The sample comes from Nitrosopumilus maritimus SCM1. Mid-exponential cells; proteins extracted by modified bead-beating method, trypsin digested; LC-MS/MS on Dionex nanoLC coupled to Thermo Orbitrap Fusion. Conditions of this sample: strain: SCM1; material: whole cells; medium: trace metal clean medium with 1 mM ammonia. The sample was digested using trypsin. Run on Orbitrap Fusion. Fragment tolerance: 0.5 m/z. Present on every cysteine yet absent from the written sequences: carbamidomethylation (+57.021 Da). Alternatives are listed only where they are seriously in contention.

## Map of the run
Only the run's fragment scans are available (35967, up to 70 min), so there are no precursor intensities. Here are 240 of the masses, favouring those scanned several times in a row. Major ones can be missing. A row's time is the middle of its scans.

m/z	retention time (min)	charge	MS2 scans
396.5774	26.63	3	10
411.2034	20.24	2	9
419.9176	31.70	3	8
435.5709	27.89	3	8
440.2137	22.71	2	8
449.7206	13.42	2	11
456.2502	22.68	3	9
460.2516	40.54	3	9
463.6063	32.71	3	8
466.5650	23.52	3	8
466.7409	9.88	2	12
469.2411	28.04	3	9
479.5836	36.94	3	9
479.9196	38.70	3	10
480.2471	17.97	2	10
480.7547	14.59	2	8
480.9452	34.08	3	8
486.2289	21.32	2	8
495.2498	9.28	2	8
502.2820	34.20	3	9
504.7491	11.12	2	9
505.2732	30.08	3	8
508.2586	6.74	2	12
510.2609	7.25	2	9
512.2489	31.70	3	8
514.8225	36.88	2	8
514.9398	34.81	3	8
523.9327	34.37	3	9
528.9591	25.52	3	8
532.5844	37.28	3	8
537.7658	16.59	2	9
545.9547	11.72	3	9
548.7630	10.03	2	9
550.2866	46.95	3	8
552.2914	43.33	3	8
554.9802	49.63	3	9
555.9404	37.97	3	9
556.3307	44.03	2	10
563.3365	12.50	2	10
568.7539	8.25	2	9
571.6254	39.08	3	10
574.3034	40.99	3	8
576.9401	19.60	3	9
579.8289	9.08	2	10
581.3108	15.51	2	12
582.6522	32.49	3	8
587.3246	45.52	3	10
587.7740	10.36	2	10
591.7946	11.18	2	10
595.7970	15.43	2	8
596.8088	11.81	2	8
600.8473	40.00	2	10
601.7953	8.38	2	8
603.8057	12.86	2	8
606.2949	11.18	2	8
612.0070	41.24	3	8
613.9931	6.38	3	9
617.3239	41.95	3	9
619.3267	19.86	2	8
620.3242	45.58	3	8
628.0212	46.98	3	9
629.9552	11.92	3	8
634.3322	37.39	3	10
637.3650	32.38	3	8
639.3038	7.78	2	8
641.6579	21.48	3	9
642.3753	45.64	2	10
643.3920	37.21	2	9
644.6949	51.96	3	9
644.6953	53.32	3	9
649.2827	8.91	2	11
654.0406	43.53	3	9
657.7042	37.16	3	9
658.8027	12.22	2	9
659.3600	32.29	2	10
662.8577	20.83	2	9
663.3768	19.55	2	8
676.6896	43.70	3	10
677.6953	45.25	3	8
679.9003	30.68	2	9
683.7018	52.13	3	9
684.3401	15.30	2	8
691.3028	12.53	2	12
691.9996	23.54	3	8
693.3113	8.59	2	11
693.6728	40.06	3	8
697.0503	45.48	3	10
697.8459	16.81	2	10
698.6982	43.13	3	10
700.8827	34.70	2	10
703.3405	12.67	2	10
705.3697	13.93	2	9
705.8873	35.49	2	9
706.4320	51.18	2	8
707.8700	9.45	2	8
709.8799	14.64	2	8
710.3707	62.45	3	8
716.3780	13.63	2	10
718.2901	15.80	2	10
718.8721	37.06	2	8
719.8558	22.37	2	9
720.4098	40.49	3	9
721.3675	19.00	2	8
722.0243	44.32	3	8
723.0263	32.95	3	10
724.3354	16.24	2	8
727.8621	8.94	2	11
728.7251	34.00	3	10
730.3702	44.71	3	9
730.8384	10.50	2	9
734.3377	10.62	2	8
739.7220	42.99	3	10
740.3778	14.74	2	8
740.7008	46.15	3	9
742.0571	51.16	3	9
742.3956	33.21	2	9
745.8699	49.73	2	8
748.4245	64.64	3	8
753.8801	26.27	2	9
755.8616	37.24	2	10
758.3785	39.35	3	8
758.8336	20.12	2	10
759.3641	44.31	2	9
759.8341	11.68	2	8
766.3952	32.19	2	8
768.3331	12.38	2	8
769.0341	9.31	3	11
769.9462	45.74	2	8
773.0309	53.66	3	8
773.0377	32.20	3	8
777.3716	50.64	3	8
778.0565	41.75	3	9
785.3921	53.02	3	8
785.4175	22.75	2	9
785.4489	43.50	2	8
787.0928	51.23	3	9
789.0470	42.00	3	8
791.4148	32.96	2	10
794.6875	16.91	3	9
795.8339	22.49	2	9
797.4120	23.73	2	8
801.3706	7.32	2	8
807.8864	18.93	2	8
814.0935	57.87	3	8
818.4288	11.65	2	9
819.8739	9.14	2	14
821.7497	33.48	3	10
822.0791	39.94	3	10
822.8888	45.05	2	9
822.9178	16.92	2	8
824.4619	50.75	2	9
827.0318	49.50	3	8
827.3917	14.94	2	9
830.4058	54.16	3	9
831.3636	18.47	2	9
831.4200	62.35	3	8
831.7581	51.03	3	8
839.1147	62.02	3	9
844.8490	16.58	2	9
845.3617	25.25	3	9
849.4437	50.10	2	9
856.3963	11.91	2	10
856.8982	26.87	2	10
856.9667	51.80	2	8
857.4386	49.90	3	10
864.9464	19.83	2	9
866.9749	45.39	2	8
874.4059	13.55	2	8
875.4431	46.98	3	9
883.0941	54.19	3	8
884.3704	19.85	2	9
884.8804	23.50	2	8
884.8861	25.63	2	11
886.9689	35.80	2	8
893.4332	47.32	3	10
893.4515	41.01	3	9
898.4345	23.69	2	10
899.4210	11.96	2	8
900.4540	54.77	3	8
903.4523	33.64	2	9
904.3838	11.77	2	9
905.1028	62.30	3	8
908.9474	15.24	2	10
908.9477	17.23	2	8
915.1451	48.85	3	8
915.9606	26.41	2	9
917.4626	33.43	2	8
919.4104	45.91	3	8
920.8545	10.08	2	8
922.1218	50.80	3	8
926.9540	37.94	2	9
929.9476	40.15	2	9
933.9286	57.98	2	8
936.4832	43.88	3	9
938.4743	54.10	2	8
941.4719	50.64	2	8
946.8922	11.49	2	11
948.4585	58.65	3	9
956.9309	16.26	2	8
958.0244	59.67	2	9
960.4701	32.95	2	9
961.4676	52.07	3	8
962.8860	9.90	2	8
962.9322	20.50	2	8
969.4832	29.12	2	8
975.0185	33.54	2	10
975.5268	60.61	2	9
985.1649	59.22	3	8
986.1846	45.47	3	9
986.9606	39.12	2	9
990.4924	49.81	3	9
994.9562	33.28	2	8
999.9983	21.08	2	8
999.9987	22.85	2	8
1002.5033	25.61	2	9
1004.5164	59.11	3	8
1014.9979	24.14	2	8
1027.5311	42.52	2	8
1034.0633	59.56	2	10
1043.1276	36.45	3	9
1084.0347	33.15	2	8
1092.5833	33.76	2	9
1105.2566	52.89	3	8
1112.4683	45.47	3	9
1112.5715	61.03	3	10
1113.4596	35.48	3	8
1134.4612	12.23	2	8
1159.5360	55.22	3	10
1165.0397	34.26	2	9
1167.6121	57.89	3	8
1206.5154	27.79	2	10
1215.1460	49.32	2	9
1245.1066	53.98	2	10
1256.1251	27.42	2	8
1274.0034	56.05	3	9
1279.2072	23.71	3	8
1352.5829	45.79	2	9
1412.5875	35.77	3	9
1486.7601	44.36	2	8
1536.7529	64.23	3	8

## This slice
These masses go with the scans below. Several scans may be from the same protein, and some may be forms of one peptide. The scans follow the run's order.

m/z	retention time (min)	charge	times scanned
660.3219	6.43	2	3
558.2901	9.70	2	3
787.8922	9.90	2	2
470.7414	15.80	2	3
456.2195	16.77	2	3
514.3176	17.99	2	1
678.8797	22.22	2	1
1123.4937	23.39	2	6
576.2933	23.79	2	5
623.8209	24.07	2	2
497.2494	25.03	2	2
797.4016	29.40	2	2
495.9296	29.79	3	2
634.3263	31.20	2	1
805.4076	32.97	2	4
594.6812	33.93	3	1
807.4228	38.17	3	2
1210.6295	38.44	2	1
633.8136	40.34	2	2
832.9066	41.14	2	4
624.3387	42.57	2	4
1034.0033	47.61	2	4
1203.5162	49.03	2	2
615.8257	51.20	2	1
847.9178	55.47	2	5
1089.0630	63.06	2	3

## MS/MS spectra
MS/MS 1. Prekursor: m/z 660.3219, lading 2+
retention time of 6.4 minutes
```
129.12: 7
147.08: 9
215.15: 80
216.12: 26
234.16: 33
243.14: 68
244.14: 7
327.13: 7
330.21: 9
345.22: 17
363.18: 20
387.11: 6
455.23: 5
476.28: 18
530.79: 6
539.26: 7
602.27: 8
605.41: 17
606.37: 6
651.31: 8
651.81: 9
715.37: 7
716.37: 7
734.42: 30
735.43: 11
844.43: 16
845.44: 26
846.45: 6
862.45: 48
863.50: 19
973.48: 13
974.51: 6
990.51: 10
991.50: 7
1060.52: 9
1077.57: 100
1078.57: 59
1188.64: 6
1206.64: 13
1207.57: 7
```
Best candidate: LESQQEEIESK [0.99]
Protein: Serine--tRNA ligase (serS, A9A4V3)
Peaks accounted for:
147.08: y1 +K
234.16: y2 +S
363.18: y3 +E
476.28: y4 +I
605.41: y5 +E
734.42: y6 +E
862.45: y7 +Q
990.51: y8 +Q
1077.57: y9 +S
539.26: y9^2
1206.64: y10 +E
243.14: b2 +LE
330.21: b3 +S
715.37: b6 +QQE
844.43: b7 +E
129.12: y1-18
345.22: y3-18
716.37: y6-18
845.44: y7-17
973.48: y8-17
1060.52: y9-17
1188.64: y10-18
215.15: a2
651.31: precursor-18^2
606.37: y5 iso1
735.43: y6 iso1
846.45: y7-17 iso1
863.50: y7 iso1
974.51: y8-17 iso1
991.50: y8 iso1
1078.57: y9 iso1
1207.57: y10 iso1

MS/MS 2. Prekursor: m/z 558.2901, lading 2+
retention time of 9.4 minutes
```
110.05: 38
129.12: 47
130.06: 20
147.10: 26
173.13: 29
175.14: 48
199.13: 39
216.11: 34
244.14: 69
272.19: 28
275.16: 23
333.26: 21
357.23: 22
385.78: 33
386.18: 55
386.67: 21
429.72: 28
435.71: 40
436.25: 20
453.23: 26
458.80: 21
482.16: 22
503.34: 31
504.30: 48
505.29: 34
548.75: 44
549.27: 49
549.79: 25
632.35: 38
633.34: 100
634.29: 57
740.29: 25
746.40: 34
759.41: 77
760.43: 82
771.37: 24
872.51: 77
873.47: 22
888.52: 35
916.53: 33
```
Best candidate: NEIGNEIAQK [0.99]
Protein: Serine--tRNA ligase (serS, A9A4V3)
Peaks accounted for:
147.10: y1 +K
275.16: y2 +Q
759.41: y7
872.51: y8 +I
244.14: b2 +NE
357.23: b3 +I
129.12: y1-18
216.11: a2
549.27: precursor-18^2
873.47: y8 iso1

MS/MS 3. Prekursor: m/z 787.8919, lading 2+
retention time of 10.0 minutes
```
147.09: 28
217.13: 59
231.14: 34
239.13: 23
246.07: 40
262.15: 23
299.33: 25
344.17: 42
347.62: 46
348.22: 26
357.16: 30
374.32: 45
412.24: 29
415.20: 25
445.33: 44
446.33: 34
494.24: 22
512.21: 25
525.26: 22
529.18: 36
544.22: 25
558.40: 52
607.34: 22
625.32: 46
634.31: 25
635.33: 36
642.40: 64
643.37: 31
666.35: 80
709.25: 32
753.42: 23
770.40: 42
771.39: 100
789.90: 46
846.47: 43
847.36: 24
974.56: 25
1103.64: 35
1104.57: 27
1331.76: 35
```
Best candidate: MIAGVEKPDSGEVDK [0.99]
Protein: ABC transporter related (Nmar_0295, A9A407)
Peaks accounted for:
147.09: y1 +K
262.15: y2 +D
634.31: y6
846.47: y8 +PD
974.56: y9 +K
1103.64: y10 +E
217.13: a2
847.36: y8 iso1
1104.57: y10 iso1

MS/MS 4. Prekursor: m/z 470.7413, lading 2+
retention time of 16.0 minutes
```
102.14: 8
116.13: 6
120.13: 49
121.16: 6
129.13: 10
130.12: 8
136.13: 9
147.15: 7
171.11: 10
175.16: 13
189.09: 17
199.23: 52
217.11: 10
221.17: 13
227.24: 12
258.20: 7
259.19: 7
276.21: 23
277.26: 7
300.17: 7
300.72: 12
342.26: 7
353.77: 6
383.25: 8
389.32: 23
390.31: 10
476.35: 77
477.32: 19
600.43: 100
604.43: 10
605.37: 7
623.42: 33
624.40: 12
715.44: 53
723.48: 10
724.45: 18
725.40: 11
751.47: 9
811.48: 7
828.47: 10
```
Best candidate: ESTFSLTR [0.99]
Protein: DUF83 domain-containing protein (Nmar_1701, A9A2S0)
Peaks accounted for:
175.16: y1 +R
276.21: y2 +T
389.32: y3 +L
476.35: y4 +S
623.42: y5 +F
724.45: y6 +T
811.48: y7 +S
217.11: b2 +ES
258.20: y2-18
353.77: y6-18^2
199.23: b2-18
300.17: b3-18
102.14: a1
189.09: a2
120.13: Imm-F
477.32: y4 iso1
624.40: y5 iso1
725.40: y6 iso1

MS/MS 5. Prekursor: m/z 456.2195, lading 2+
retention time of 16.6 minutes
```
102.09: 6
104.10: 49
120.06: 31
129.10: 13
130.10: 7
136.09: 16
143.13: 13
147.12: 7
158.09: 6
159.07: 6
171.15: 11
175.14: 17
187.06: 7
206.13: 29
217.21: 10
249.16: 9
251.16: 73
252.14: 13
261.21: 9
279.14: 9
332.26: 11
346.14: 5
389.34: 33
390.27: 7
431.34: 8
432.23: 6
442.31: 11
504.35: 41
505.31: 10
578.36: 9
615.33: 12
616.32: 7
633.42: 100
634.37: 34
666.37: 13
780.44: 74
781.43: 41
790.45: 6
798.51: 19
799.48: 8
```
Best candidate: MFEDTIR [0.99]
Protein: DUF83 domain-containing protein (Nmar_1701, A9A2S0)
Peaks accounted for:
175.14: y1 +R
389.34: y3 +TI
504.35: y4 +D
633.42: y5 +E
780.44: y6 +F
279.14: b2 +MF
158.09: y1-17
615.33: y5-18
261.21: b2-18
251.16: a2
120.06: Imm-F
505.31: y4 iso1
634.37: y5 iso1
781.43: y6 iso1

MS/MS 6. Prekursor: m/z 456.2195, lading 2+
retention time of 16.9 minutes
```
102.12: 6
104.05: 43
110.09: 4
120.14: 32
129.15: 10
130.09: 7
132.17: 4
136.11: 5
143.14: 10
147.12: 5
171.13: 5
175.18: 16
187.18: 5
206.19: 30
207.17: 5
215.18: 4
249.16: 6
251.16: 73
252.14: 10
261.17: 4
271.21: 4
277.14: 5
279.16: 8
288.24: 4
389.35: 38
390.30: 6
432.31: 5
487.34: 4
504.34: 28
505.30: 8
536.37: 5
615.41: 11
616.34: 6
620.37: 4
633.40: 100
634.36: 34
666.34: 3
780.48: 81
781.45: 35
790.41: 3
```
The same precursor as scan 5 and at about the same time. Recurring here: scan 5's b2, y1, y3, y4, y5 and y6.
Best candidate: MFEDTIR [0.99]
Protein: DUF83 domain-containing protein (Nmar_1701, A9A2S0)
Peaks accounted for:
175.18: y1 +R
288.24: y2 +I
389.35: y3 +T
504.34: y4 +D
633.40: y5 +E
780.48: y6 +F
279.16: b2 +MF
271.21: y2-17
487.34: y4-17
615.41: y5-18
261.17: b2-18
251.16: a2
120.14: Imm-F
634.36: y5 iso1
781.45: y6 iso1

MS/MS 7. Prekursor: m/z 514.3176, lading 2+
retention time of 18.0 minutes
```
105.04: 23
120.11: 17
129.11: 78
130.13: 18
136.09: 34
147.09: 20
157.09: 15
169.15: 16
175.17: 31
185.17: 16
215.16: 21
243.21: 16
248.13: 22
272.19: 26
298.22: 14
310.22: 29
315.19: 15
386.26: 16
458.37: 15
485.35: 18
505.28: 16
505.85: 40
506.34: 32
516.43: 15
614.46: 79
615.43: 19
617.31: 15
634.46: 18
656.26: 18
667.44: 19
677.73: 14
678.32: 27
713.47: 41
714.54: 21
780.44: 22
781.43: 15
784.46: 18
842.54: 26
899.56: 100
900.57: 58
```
Best candidate: KGEVVGLLGR [0.99]
Protein: ABC transporter related (Nmar_0295, A9A407)
Peaks accounted for:
175.17: y1 +R
458.37: y4 +LLG
614.46: y6 +VG
713.47: y7 +V
842.54: y8 +E
899.56: y9 +G
315.19: b3 +KGE
157.09: y1-18
215.16: y2-17
169.15: b2-17
298.22: b3-17
386.26: a4
485.35: a5
505.28: precursor-18^2
615.43: y6 iso1
714.54: y7 iso1
900.57: y9 iso1

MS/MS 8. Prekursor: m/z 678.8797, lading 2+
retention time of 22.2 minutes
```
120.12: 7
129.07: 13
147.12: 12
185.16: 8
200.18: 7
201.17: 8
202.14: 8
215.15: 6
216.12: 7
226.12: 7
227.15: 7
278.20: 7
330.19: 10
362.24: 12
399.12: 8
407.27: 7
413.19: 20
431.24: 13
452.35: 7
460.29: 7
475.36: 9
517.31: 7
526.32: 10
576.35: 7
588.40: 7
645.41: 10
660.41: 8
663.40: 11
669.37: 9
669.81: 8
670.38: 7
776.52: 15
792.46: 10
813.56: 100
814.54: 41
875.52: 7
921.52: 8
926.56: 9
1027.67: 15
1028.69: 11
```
Best candidate: NSQTIPQLISQK [0.99]
Protein: Uncharacterized protein (Nmar_0827, A9A5L2)
Peaks accounted for:
147.12: y1 +K
362.24: y3 +SQ
475.36: y4 +I
588.40: y5 +L
813.56: y7 +PQ
407.27: y7^2
926.56: y8 +I
1027.67: y9 +T
202.14: b2 +NS
330.19: b3 +Q
431.24: b4 +T
129.07: y1-18
185.16: b2-17
413.19: b4-18
526.32: b5-18
814.54: y7 iso1
1028.69: y9 iso1

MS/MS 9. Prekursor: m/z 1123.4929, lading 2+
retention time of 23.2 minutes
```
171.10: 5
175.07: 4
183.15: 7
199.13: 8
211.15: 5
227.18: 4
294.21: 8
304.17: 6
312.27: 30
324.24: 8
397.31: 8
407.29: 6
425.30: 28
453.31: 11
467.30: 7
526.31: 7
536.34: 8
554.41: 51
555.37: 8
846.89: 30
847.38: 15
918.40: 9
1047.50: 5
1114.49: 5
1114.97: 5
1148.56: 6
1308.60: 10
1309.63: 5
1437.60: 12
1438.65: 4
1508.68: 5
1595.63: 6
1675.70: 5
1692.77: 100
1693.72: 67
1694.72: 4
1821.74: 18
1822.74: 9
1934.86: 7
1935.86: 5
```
Best candidate: TPILEPSAECTECQYYER [0.99]
Protein: DUF83 domain-containing protein (Nmar_1701, A9A2S0)
Peaks accounted for:
175.07: y1 +R
304.17: y2 +E
467.30: y3 +Y
918.40: y6 +CQY
1047.50: y7 +E
1148.56: y8 +T
1308.60: y9 +C
1437.60: y10 +E
1508.68: y11 +A
1595.63: y12 +S
1692.77: y13 +P
846.89: y13^2
1821.74: y14 +E
1934.86: y15 +L
199.13: b2 +TP
312.27: b3 +I
425.30: b4 +L
554.41: b5 +E
1675.70: y13-17
294.21: b3-18
407.29: b4-18
536.34: b5-18
171.10: a2
397.31: a4
526.31: a5
1114.49: precursor-18^2
555.37: b5 iso1
1309.63: y9 iso1
1438.65: y10 iso1
1693.72: y13 iso1
1822.74: y14 iso1
1935.86: y15 iso1

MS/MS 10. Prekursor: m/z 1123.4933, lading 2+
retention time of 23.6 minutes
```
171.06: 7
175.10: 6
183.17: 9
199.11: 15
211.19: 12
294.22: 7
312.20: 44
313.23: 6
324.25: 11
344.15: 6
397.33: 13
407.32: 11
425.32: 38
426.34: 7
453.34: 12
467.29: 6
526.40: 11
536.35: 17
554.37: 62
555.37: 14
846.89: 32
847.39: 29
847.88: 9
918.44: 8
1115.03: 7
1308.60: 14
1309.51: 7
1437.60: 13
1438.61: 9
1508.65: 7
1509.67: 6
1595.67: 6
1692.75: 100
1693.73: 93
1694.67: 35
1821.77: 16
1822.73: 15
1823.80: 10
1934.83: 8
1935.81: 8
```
Same precursor as scan 9 and at about the same time. Shared peaks include scan 9's y9, y10, y11, y12, y13, y13^2, y14 and y15.
Best candidate: TPILEPSAECTECQYYER [0.99]
Protein: DUF83 domain-containing protein (Nmar_1701, A9A2S0)
Peaks accounted for:
175.10: y1 +R
467.29: y3 +YE
918.44: y6 +CQY
1308.60: y9 +CTE
1437.60: y10 +E
1508.65: y11 +A
1595.67: y12 +S
1692.75: y13 +P
846.89: y13^2
1821.77: y14 +E
1934.83: y15 +L
199.11: b2 +TP
312.20: b3 +I
425.32: b4 +L
554.37: b5 +E
294.22: b3-18
407.32: b4-18
536.35: b5-18
171.06: a2
397.33: a4
526.40: a5
426.34: b4 iso1
555.37: b5 iso1
1309.51: y9 iso1
1438.61: y10 iso1
1509.67: y11 iso1
1693.73: y13 iso1
1822.73: y14 iso1
1935.81: y15 iso1

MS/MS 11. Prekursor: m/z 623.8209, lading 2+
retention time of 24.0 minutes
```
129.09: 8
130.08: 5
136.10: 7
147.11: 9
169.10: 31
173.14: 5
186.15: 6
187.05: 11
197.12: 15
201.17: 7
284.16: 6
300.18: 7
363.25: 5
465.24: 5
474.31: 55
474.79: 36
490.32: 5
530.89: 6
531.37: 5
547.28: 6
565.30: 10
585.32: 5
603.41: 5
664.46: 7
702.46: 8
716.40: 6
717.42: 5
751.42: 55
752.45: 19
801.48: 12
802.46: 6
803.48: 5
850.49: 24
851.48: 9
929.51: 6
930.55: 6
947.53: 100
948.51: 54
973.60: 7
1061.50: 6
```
Best candidate: no reliable match

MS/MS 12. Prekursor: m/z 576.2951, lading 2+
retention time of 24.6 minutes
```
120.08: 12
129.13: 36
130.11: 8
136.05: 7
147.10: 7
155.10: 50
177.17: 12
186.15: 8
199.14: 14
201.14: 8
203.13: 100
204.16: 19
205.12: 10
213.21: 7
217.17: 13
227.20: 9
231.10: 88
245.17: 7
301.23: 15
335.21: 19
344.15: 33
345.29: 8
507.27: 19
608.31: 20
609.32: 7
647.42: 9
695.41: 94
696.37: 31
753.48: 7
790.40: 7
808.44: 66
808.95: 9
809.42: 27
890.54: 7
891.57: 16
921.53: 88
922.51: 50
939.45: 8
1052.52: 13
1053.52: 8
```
Best candidate: VMLLSTGDMGK [0.99]
Protein: Serine--tRNA ligase (serS, A9A4V3)
Peaks accounted for:
147.10: y1 +K
204.16: y2 +G
335.21: y3 +M
507.27: y5 +GD
608.31: y6 +T
695.41: y7 +S
808.44: y8 +L
921.53: y9 +L
1052.52: y10 +M
231.10: b2 +VM
344.15: b3 +L
129.13: y1-18
186.15: y2-18
245.17: y5-18^2
790.40: y8-18
213.21: b2-18
203.13: a2
609.32: y6 iso1
696.37: y7 iso1
922.51: y9 iso1
1053.52: y10 iso1

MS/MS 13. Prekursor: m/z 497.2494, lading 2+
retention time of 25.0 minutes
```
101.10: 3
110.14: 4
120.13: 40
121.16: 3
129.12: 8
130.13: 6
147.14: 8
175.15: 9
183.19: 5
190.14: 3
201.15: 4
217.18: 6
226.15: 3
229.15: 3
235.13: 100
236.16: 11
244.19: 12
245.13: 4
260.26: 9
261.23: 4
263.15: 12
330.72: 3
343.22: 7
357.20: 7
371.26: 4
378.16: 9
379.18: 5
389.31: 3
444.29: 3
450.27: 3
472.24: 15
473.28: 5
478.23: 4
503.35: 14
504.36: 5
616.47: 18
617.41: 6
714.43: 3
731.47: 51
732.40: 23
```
Best candidate: DFDINEIK [0.99]
Protein: DUF83 domain-containing protein (Nmar_1701, A9A2S0)
Peaks accounted for:
147.14: y1 +K
260.26: y2 +I
389.31: y3 +E
503.35: y4 +N
616.47: y5 +I
731.47: y6 +D
263.15: b2 +DF
378.16: b3 +D
129.12: y1-18
371.26: y3-18
714.43: y6-17
235.13: a2
120.13: Imm-F
504.36: y4 iso1
617.41: y5 iso1
732.40: y6 iso1

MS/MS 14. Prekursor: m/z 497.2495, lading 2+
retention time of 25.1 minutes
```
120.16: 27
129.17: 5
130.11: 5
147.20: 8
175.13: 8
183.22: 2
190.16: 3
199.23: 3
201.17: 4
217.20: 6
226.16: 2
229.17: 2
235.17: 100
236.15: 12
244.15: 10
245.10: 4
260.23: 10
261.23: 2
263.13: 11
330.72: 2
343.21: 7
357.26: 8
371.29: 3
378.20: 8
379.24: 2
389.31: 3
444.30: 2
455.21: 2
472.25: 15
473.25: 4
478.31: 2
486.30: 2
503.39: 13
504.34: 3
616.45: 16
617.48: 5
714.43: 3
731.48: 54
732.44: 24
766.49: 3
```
The same precursor as scan 13 and at about the same time. The peaks in common include scan 13's b2, b3, y1, y2, y3, y4, y5 and y6.
Best candidate: DFDINEIK [0.99]
Protein: DUF83 domain-containing protein (Nmar_1701, A9A2S0)
Peaks accounted for:
147.20: y1 +K
260.23: y2 +I
389.31: y3 +E
503.39: y4 +N
616.45: y5 +I
731.48: y6 +D
263.13: b2 +DF
378.20: b3 +D
129.17: y1-18
130.11: y1-17
371.29: y3-18
486.30: y4-17
714.43: y6-17
235.17: a2
120.16: Imm-F
379.24: b3 iso1
504.34: y4 iso1
617.48: y5 iso1
732.44: y6 iso1

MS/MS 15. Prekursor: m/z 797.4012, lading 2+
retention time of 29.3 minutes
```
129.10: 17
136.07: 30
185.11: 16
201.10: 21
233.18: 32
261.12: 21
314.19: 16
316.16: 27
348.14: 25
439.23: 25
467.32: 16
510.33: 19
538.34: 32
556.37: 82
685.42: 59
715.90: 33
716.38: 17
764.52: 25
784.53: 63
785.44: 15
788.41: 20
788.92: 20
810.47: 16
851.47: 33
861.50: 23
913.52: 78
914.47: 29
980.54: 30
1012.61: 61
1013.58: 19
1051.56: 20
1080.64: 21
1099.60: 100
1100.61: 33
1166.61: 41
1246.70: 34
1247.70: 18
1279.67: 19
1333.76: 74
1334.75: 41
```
Best candidate: YPSFSVEVEPGQVR [0.99]
Protein: ABC transporter related (Nmar_0295, A9A407)
Peaks accounted for:
556.37: y5
685.42: y6 +E
784.53: y7 +V
913.52: y8 +E
1012.61: y9 +V
1099.60: y10 +S
1246.70: y11 +F
1333.76: y12 +S
715.90: y13^2 +P
261.12: b2 +YP
348.14: b3 +S
810.47: b7
538.34: y5-18
233.18: a2
467.32: a4
788.41: precursor-18^2
785.44: y7 iso1
914.47: y8 iso1
1013.58: y9 iso1
1100.61: y10 iso1
1247.70: y11 iso1
1334.75: y12 iso1

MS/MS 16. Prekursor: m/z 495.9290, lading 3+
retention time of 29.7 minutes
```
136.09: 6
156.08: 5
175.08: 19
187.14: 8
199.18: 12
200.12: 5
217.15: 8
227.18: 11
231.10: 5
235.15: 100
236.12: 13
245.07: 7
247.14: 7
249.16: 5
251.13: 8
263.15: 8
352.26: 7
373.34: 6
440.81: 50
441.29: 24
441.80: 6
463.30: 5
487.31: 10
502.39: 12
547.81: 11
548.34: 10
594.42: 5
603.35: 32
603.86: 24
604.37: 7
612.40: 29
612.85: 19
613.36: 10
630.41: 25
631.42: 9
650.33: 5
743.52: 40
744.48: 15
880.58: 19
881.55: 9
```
Best candidate: DFETIHLQEVVR [0.99]
Protein: DUF83 domain-containing protein (Nmar_1701, A9A2S0)
Peaks accounted for:
175.08: y1 +R
373.34: y3 +VV
187.14: y3^2
502.39: y4 +E
630.41: y5 +Q
743.52: y6 +L
880.58: y7 +H
440.81: y7^2
547.81: y9^2 +TI
263.15: b2 +DF
247.14: b4^2 +ET
603.35: y10-18^2
245.07: b2-18
235.15: a2
612.40: y10^2 or y5-18
631.42: y5 iso1
744.48: y6 iso1
881.55: y7 iso1

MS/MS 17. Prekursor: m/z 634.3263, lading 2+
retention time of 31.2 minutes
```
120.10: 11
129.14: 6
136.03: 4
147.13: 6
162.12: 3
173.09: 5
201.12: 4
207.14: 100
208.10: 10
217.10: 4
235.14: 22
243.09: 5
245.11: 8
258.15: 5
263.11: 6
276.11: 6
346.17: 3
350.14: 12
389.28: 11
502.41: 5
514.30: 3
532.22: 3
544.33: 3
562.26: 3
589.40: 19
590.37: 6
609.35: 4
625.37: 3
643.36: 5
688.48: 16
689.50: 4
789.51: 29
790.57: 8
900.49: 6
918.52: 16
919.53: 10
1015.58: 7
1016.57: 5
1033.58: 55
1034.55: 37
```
Best candidate: SFDETVSLLEK [0.99]
Protein: TatD-related deoxyribonuclease (Nmar_1431, A9A3R5)
Peaks accounted for:
147.13: y1 +K
276.11: y2 +E
389.28: y3 +L
502.41: y4 +L
589.40: y5 +S
688.48: y6 +V
789.51: y7 +T
918.52: y8 +E
1033.58: y9 +D
235.14: b2 +SF
350.14: b3 +D
129.14: y1-18
258.15: y2-18
900.49: y8-18
1015.58: y9-18
217.10: b2-18
562.26: b5-18
207.14: a2
625.37: precursor-18^2
120.10: Imm-F
590.37: y5 iso1
689.50: y6 iso1
790.57: y7 iso1
919.53: y8 iso1
1034.55: y9 iso1

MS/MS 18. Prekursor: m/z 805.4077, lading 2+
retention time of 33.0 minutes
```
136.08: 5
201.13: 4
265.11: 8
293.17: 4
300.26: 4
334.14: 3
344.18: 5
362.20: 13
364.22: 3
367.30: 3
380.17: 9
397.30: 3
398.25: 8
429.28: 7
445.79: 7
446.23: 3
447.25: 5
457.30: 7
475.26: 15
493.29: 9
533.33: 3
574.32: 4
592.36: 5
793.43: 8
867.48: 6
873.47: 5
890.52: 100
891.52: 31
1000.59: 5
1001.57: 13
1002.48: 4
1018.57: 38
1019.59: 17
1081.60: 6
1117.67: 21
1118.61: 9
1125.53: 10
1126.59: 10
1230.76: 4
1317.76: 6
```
Best candidate: EYSLVQPPYMINR [0.99]
Protein: Serine--tRNA ligase (serS, A9A4V3)
Peaks accounted for:
533.33: y4
793.43: y6 +PY
397.30: y6^2
890.52: y7 +P
445.79: y7^2
1018.57: y8 +Q
1117.67: y9 +V
1230.76: y10 +L
1317.76: y11 +S
293.17: b2 +EY
380.17: b3 +S
493.29: b4 +L
592.36: b5 +V
873.47: y7-17
1000.59: y8-18
1001.57: y8-17
362.20: b3-18
475.26: b4-18
574.32: b5-18
265.11: a2
136.08: Imm-Y
891.52: y7 iso1
1002.48: y8-17 iso1
1019.59: y8 iso1
1118.61: y9 iso1

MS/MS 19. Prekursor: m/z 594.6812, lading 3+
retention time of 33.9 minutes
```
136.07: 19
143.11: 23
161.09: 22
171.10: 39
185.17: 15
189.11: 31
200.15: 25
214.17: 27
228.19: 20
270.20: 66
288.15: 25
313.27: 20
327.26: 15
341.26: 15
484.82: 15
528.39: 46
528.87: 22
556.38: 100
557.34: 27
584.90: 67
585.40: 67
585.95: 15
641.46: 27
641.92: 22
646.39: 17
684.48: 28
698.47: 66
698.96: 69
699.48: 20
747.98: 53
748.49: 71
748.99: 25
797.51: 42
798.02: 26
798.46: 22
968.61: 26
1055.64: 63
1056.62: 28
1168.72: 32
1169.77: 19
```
Best candidate: STVVNILSGNLKPNLGR [0.99]
Protein: ABC transporter related (Nmar_0295, A9A407)
Peaks accounted for:
556.38: y5
684.48: y6 +K
797.51: y7 +L
968.61: y9 +GN
1055.64: y10 +S
528.39: y10^2
1168.72: y11 +L
584.90: y11^2
641.46: y12^2 +I
698.47: y13^2 +N
747.98: y14^2 +V
189.11: b2 +ST
288.15: b3 +V
214.17: y2-18
327.26: y3-18
171.10: b2-18
270.20: b3-18
161.09: a2
557.34: y5 iso1
1056.62: y10 iso1
1169.77: y11 iso1

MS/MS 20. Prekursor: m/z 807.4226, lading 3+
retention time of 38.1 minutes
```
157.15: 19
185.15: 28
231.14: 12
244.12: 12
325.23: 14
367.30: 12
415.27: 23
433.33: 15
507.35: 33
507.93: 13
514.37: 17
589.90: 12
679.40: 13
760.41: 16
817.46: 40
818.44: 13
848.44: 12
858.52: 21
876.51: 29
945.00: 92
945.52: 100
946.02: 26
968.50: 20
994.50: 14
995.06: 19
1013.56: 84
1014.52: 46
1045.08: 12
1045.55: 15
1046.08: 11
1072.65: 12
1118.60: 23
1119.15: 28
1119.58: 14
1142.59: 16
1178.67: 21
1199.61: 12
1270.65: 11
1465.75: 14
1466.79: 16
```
Best candidate: LAFTVPNLVHESVPVGPDDTANK [0.90]
Protein: Serine--tRNA ligase (serS, A9A4V3)
Peaks accounted for:
760.41: y7
817.46: y8 +G
1013.56: y10 +PV
507.35: y10^2
1199.61: y12 +SV
1465.75: y14 +HE
945.00: y18^2
1118.60: y21^2 +FTV
185.15: b2 +LA
244.12: y2-17
514.37: b5-18
157.15: a2
415.27: b4-18 or y4-18
433.33: y4 or b4
994.50: y19^2 or b19^2
1045.08: y20^2 or b20^2
818.44: y8 iso1
1014.52: y10 iso1
1466.79: y14 iso1

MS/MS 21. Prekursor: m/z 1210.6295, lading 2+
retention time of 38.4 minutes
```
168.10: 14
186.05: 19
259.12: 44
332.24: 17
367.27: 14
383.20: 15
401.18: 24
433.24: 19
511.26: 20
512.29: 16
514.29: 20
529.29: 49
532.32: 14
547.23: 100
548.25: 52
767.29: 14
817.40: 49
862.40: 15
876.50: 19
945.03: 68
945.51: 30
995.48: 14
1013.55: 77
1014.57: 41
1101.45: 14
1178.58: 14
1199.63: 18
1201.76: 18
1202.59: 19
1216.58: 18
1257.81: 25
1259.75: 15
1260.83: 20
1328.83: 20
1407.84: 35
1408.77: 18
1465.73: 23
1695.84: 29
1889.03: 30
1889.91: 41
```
Same neutral mass as scan 20, in a different charge state and at about the same time. The peaks in common include scan 20's y8, y10, y12, y14 and y18^2.
Best candidate: LAFTVPNLVHESVPVGPDDTANK [0.90]
Protein: Serine--tRNA ligase (serS, A9A4V3)
Peaks accounted for:
817.40: y8
1013.55: y10 +PV
1199.63: y12 +SV
1328.83: y13 +E
1465.73: y14 +H
1889.03: y18
945.03: y18^2
532.32: b5
1407.84: b13
995.48: y10-18
168.10: b2-17
514.29: b5-18
332.24: y3 or b3
433.24: y4 or b4
1201.76: precursor-18^2
1202.59: precursor-17^2
1014.57: y10 iso1
1408.77: b13 iso1
1889.91: y18 iso1

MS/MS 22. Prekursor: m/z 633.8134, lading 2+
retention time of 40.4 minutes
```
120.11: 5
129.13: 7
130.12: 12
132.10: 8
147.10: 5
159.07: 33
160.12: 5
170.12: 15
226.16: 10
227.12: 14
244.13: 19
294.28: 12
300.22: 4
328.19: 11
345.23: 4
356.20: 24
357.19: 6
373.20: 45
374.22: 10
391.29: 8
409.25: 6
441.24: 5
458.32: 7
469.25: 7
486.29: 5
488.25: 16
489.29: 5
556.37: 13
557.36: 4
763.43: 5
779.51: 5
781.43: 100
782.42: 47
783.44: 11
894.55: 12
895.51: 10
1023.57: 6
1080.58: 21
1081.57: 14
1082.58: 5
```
Best candidate: WGEIPQFDFK [0.99]
Protein: Serine--tRNA ligase (serS, A9A4V3)
Peaks accounted for:
147.10: y1 +K
294.28: y2 +F
409.25: y3 +D
556.37: y4 +F
781.43: y6 +PQ
894.55: y7 +I
1023.57: y8 +E
1080.58: y9 +G
244.13: b2 +WG
373.20: b3 +E
486.29: b4 +I
129.13: y1-18
130.12: y1-17
763.43: y6-18
226.16: b2-18
227.12: b2-17
356.20: b3-17
469.25: b4-17
345.23: a3
458.32: a4
120.11: Imm-F
357.19: b3-17 iso1
374.22: b3 iso1
557.36: y4 iso1
782.42: y6 iso1
1081.57: y9 iso1

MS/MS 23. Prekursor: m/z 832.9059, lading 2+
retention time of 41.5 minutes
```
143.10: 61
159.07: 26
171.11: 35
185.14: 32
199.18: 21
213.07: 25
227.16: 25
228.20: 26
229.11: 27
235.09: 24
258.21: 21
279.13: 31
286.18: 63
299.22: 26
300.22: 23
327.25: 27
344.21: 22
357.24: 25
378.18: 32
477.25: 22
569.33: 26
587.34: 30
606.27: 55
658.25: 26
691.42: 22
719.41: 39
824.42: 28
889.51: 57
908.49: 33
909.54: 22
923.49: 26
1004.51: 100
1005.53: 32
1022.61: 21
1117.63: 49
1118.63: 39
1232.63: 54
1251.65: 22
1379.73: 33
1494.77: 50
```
Best candidate: AVDFDLDGLIESDQK [0.99]
Protein: Serine--tRNA ligase (serS, A9A4V3)
Peaks accounted for:
477.25: y4
606.27: y5 +E
719.41: y6 +I
889.51: y8 +GL
1004.51: y9 +D
1117.63: y10 +L
1232.63: y11 +D
1379.73: y12 +F
1494.77: y13 +D
171.11: b2 +AV
286.18: b3 +D
143.10: a2
258.21: a3 or y2-17
1005.53: y9 iso1
1118.63: y10 iso1

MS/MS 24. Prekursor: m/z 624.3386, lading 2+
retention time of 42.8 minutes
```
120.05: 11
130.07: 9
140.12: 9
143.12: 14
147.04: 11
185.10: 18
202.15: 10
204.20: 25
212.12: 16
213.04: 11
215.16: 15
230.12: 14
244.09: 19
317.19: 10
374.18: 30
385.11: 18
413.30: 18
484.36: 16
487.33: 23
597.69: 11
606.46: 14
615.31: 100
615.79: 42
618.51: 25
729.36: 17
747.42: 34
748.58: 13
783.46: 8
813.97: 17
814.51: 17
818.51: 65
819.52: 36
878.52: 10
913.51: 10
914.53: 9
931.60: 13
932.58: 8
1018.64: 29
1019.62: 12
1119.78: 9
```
Best candidate: QTSLAEMLGLGK [0.99]
Protein: DUF83 domain-containing protein (Nmar_1701, A9A2S0)
Peaks accounted for:
147.04: y1 +K
204.20: y2 +G
487.33: y5 +LGL
618.51: y6 +M
747.42: y7 +E
818.51: y8 +A
931.60: y9 +L
1018.64: y10 +S
1119.78: y11 +T
230.12: b2 +QT
130.07: y1-17
212.12: b2-18
413.30: b4-17
484.36: b5-17
913.51: b9-18
202.15: a2
317.19: b3 or y3
374.18: y4 or y7^2
615.31: precursor-18^2
748.58: y7 iso1
819.52: y8 iso1
932.58: y9 iso1
1019.62: y10 iso1

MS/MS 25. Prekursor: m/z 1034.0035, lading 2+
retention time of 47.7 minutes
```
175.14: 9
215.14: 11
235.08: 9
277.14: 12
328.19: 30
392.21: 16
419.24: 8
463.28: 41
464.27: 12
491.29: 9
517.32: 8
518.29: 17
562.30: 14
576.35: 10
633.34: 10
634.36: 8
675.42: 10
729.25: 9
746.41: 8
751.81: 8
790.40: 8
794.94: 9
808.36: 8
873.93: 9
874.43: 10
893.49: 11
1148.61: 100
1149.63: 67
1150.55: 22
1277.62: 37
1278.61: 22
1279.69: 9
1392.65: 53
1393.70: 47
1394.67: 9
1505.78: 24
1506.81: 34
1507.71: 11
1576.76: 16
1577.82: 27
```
Best candidate: VDLYALDEPSAFLDVEDR [0.99]
Protein: ABC transporter related (Nmar_0295, A9A407)
Peaks accounted for:
175.14: y1 +R
419.24: y3 +ED
518.29: y4 +V
633.34: y5 +D
746.41: y6 +L
893.49: y7 +F
1148.61: y10 +PSA
1277.62: y11 +E
1392.65: y12 +D
1505.78: y13 +L
1576.76: y14 +A
215.14: b2 +VD
328.19: b3 +L
491.29: b4 +Y
562.30: b5 +A
675.42: b6 +L
790.40: b7 +D
517.32: y9-18^2
463.28: a4
1149.63: y10 iso1
1278.61: y11 iso1
1393.70: y12 iso1

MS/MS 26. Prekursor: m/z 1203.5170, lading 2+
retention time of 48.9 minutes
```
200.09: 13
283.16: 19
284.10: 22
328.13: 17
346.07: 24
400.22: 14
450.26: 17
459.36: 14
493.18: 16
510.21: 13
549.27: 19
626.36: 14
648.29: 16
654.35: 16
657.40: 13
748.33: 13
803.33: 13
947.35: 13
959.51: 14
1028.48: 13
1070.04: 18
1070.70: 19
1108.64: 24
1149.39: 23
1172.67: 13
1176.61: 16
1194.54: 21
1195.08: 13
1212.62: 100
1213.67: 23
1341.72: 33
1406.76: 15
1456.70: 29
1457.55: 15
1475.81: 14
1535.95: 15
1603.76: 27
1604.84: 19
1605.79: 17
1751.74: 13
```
Best candidate: DTEFYFFDEPSSYNDVFQR [0.99]
Protein: ABC transporter related (Nmar_0295, A9A407)
Peaks accounted for:
450.26: y3 +FQR
549.27: y4 +V
1028.48: y8
1212.62: y10 +PS
1341.72: y11 +E
1456.70: y12 +D
1603.76: y13 +F
346.07: b3 +DTE
493.18: b4 +F
803.33: b6 +YF
200.09: b2-17
328.13: b3-18
1213.67: y10 iso1
1457.55: y12 iso1
1604.84: y13 iso1

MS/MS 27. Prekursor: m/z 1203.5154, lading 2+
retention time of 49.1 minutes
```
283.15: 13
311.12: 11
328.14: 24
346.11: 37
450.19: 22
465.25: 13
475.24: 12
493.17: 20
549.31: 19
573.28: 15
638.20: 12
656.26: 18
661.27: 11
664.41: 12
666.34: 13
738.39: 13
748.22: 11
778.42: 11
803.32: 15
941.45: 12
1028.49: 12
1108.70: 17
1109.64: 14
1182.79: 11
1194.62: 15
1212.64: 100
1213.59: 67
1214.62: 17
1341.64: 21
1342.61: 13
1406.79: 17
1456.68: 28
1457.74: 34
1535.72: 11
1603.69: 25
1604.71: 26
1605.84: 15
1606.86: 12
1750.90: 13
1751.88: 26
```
Same precursor as scan 26 and at about the same time. The peaks in common include scan 26's b6, y3, y4, y8, y10, y11, y12 and y13.
Best candidate: DTEFYFFDEPSSYNDVFQR [0.99]
Protein: ABC transporter related (Nmar_0295, A9A407)
Peaks accounted for:
450.19: y3 +FQR
549.31: y4 +V
664.41: y5 +D
778.42: y6 +N
941.45: y7 +Y
1028.49: y8 +S
1212.64: y10 +PS
1341.64: y11 +E
1456.68: y12 +D
1603.69: y13 +F
1750.90: y14 +F
346.11: b3 +DTE
493.17: b4 +F
656.26: b5 +Y
803.32: b6 +F
328.14: b3-18
475.24: b4-18
638.20: b5-18
465.25: a4
1194.62: precursor-18^2
1213.59: y10 iso1
1342.61: y11 iso1
1604.71: y13 iso1

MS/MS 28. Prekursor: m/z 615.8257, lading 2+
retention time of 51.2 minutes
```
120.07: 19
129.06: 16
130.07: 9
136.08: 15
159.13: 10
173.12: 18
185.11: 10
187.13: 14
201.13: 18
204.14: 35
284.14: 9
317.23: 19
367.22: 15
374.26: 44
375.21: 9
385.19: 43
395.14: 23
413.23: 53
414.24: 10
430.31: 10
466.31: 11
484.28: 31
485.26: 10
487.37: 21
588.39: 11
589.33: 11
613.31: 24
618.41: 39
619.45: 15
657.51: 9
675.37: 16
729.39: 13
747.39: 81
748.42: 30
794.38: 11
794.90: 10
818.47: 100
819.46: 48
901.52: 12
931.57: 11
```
Relative to scan 24, the neutral mass is about 17.03 Da lighter. Recurring here: scan 24's y2, y5, y6, y7, y8 and y9.
Best candidate: [-17.0265]-QTSLAEMLGLGK [0.99]
Protein: DUF83 domain-containing protein (Nmar_1701, A9A2S0)
Peaks accounted for:
204.14: y2 +GK
317.23: y3 +L
374.26: y4 +G
487.37: y5 +L
618.41: y6 +M
747.39: y7 +E
818.47: y8 +A
931.57: y9 +L
413.23: b4
484.28: b5 +A
613.31: b6 +E
129.06: y1-18
187.13: y2-17
729.39: y7-18
395.14: b4-18
185.11: a2
385.19: a4
466.31: b5-18 or y9^2
375.21: y4 iso1
414.24: b4 iso1
485.26: b5 iso1
619.45: y6 iso1
748.42: y7 iso1
819.46: y8 iso1

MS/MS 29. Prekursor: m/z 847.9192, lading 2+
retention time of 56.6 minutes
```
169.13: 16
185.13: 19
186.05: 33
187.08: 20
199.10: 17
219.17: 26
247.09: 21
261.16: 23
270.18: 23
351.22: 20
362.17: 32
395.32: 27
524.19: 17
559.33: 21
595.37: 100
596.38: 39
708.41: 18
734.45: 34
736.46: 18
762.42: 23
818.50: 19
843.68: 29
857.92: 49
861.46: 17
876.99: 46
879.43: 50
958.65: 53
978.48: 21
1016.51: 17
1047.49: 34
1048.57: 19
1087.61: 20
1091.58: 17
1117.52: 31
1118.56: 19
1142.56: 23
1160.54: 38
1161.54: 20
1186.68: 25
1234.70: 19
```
Best candidate: GQADMMVDDAILLFR [0.60]
Protein: DUF83 domain-containing protein (Nmar_1701, A9A2S0), if the peptide is right
Peaks accounted for:
186.05: b2 +GQ
169.13: b2-17
1016.51: b10-18

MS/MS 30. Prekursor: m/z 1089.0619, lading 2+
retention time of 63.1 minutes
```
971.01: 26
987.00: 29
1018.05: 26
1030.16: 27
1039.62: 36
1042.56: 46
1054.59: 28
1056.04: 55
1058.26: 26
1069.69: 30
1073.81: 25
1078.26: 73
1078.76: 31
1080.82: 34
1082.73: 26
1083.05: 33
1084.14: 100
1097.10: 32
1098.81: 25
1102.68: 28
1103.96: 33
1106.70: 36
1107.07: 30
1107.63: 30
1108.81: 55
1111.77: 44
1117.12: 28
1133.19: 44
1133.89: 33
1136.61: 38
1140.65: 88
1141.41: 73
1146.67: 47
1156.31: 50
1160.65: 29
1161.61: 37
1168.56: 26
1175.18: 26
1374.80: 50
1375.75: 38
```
Best candidate: VCPFDAITIVNLASELATDK [0.60]
Protein: ABC transporter related (Nmar_0295, A9A407), if the peptide is right
Peaks accounted for:
1160.65: y11
1374.80: y13 +TI
1039.62: y19^2
1375.75: y13 iso1

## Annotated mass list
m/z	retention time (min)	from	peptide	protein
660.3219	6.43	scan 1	LESQQEEIESK	serS
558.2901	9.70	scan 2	NEIGNEIAQK	serS
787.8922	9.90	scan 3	MIAGVEKPDSGEVDK	ABC transporter related (A9A407)
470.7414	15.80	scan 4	ESTFSLTR	DUF83 domain-containing protein (A9A2S0)
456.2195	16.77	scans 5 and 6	MFEDTIR	DUF83 domain-containing protein (A9A2S0)
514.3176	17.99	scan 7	KGEVVGLLGR	ABC transporter related (A9A407)
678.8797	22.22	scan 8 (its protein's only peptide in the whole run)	NSQTIPQLISQK	Uncharacterized protein (A9A5L2) (rests on one peptide)
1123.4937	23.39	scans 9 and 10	TPILEPSAECTECQYYER	DUF83 domain-containing protein (A9A2S0)
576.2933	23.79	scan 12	VMLLSTGDMGK	serS
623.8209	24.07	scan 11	not assigned	-
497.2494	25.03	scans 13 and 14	DFDINEIK	DUF83 domain-containing protein (A9A2S0)
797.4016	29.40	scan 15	YPSFSVEVEPGQVR	ABC transporter related (A9A407)
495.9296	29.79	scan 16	DFETIHLQEVVR	DUF83 domain-containing protein (A9A2S0)
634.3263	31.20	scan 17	SFDETVSLLEK	TatD-related deoxyribonuclease (A9A3R5)
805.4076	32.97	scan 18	EYSLVQPPYMINR	serS
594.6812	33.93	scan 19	STVVNILSGNLKPNLGR	ABC transporter related (A9A407)
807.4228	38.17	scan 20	LAFTVPNLVHESVPVGPDDTANK	serS
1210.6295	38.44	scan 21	LAFTVPNLVHESVPVGPDDTANK	serS
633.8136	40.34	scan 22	WGEIPQFDFK	serS
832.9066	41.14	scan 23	AVDFDLDGLIESDQK	serS
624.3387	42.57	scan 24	QTSLAEMLGLGK	DUF83 domain-containing protein (A9A2S0)
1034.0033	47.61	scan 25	VDLYALDEPSAFLDVEDR	ABC transporter related (A9A407)
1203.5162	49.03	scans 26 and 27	DTEFYFFDEPSSYNDVFQR	ABC transporter related (A9A407)
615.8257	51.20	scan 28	[-17.0265]-QTSLAEMLGLGK	DUF83 domain-containing protein (A9A2S0)
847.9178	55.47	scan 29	GQADMMVDDAILLFR (uncertain)	DUF83 domain-containing protein (A9A2S0), if the peptide is right
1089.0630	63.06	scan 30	VCPFDAITIVNLASELATDK (uncertain)	ABC transporter related (A9A407), if the peptide is right

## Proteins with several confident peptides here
- Scans 1, 2, 12, 18, 20, 21, 22 and 23: 7 peptides of Serine--tRNA ligase (serS, A9A4V3). These scans cover residues 22-36, 52-61, 85-95, 99-121, 126-135, 188-200 and 317-327 of its 421 residues.
- Scans 3, 7, 15, 19, 25, 26 and 27: 6 peptides of ABC transporter related (Nmar_0295, A9A407). These scans cover residues 99-108, 114-130, 231-249, 354-367, 388-402 and 477-494 of its 595 residues. Scan 30 may belong here too.
- Scans 4, 5, 6, 9, 10, 13, 14, 16, 24 and 28: 6 peptides of DUF83 domain-containing protein (Nmar_1701, A9A2S0). These scans cover residues 30-41, 80-87, 144-151, 155-161, 175-192 and 202-213 of its 215 residues. Scan 29 may belong here too.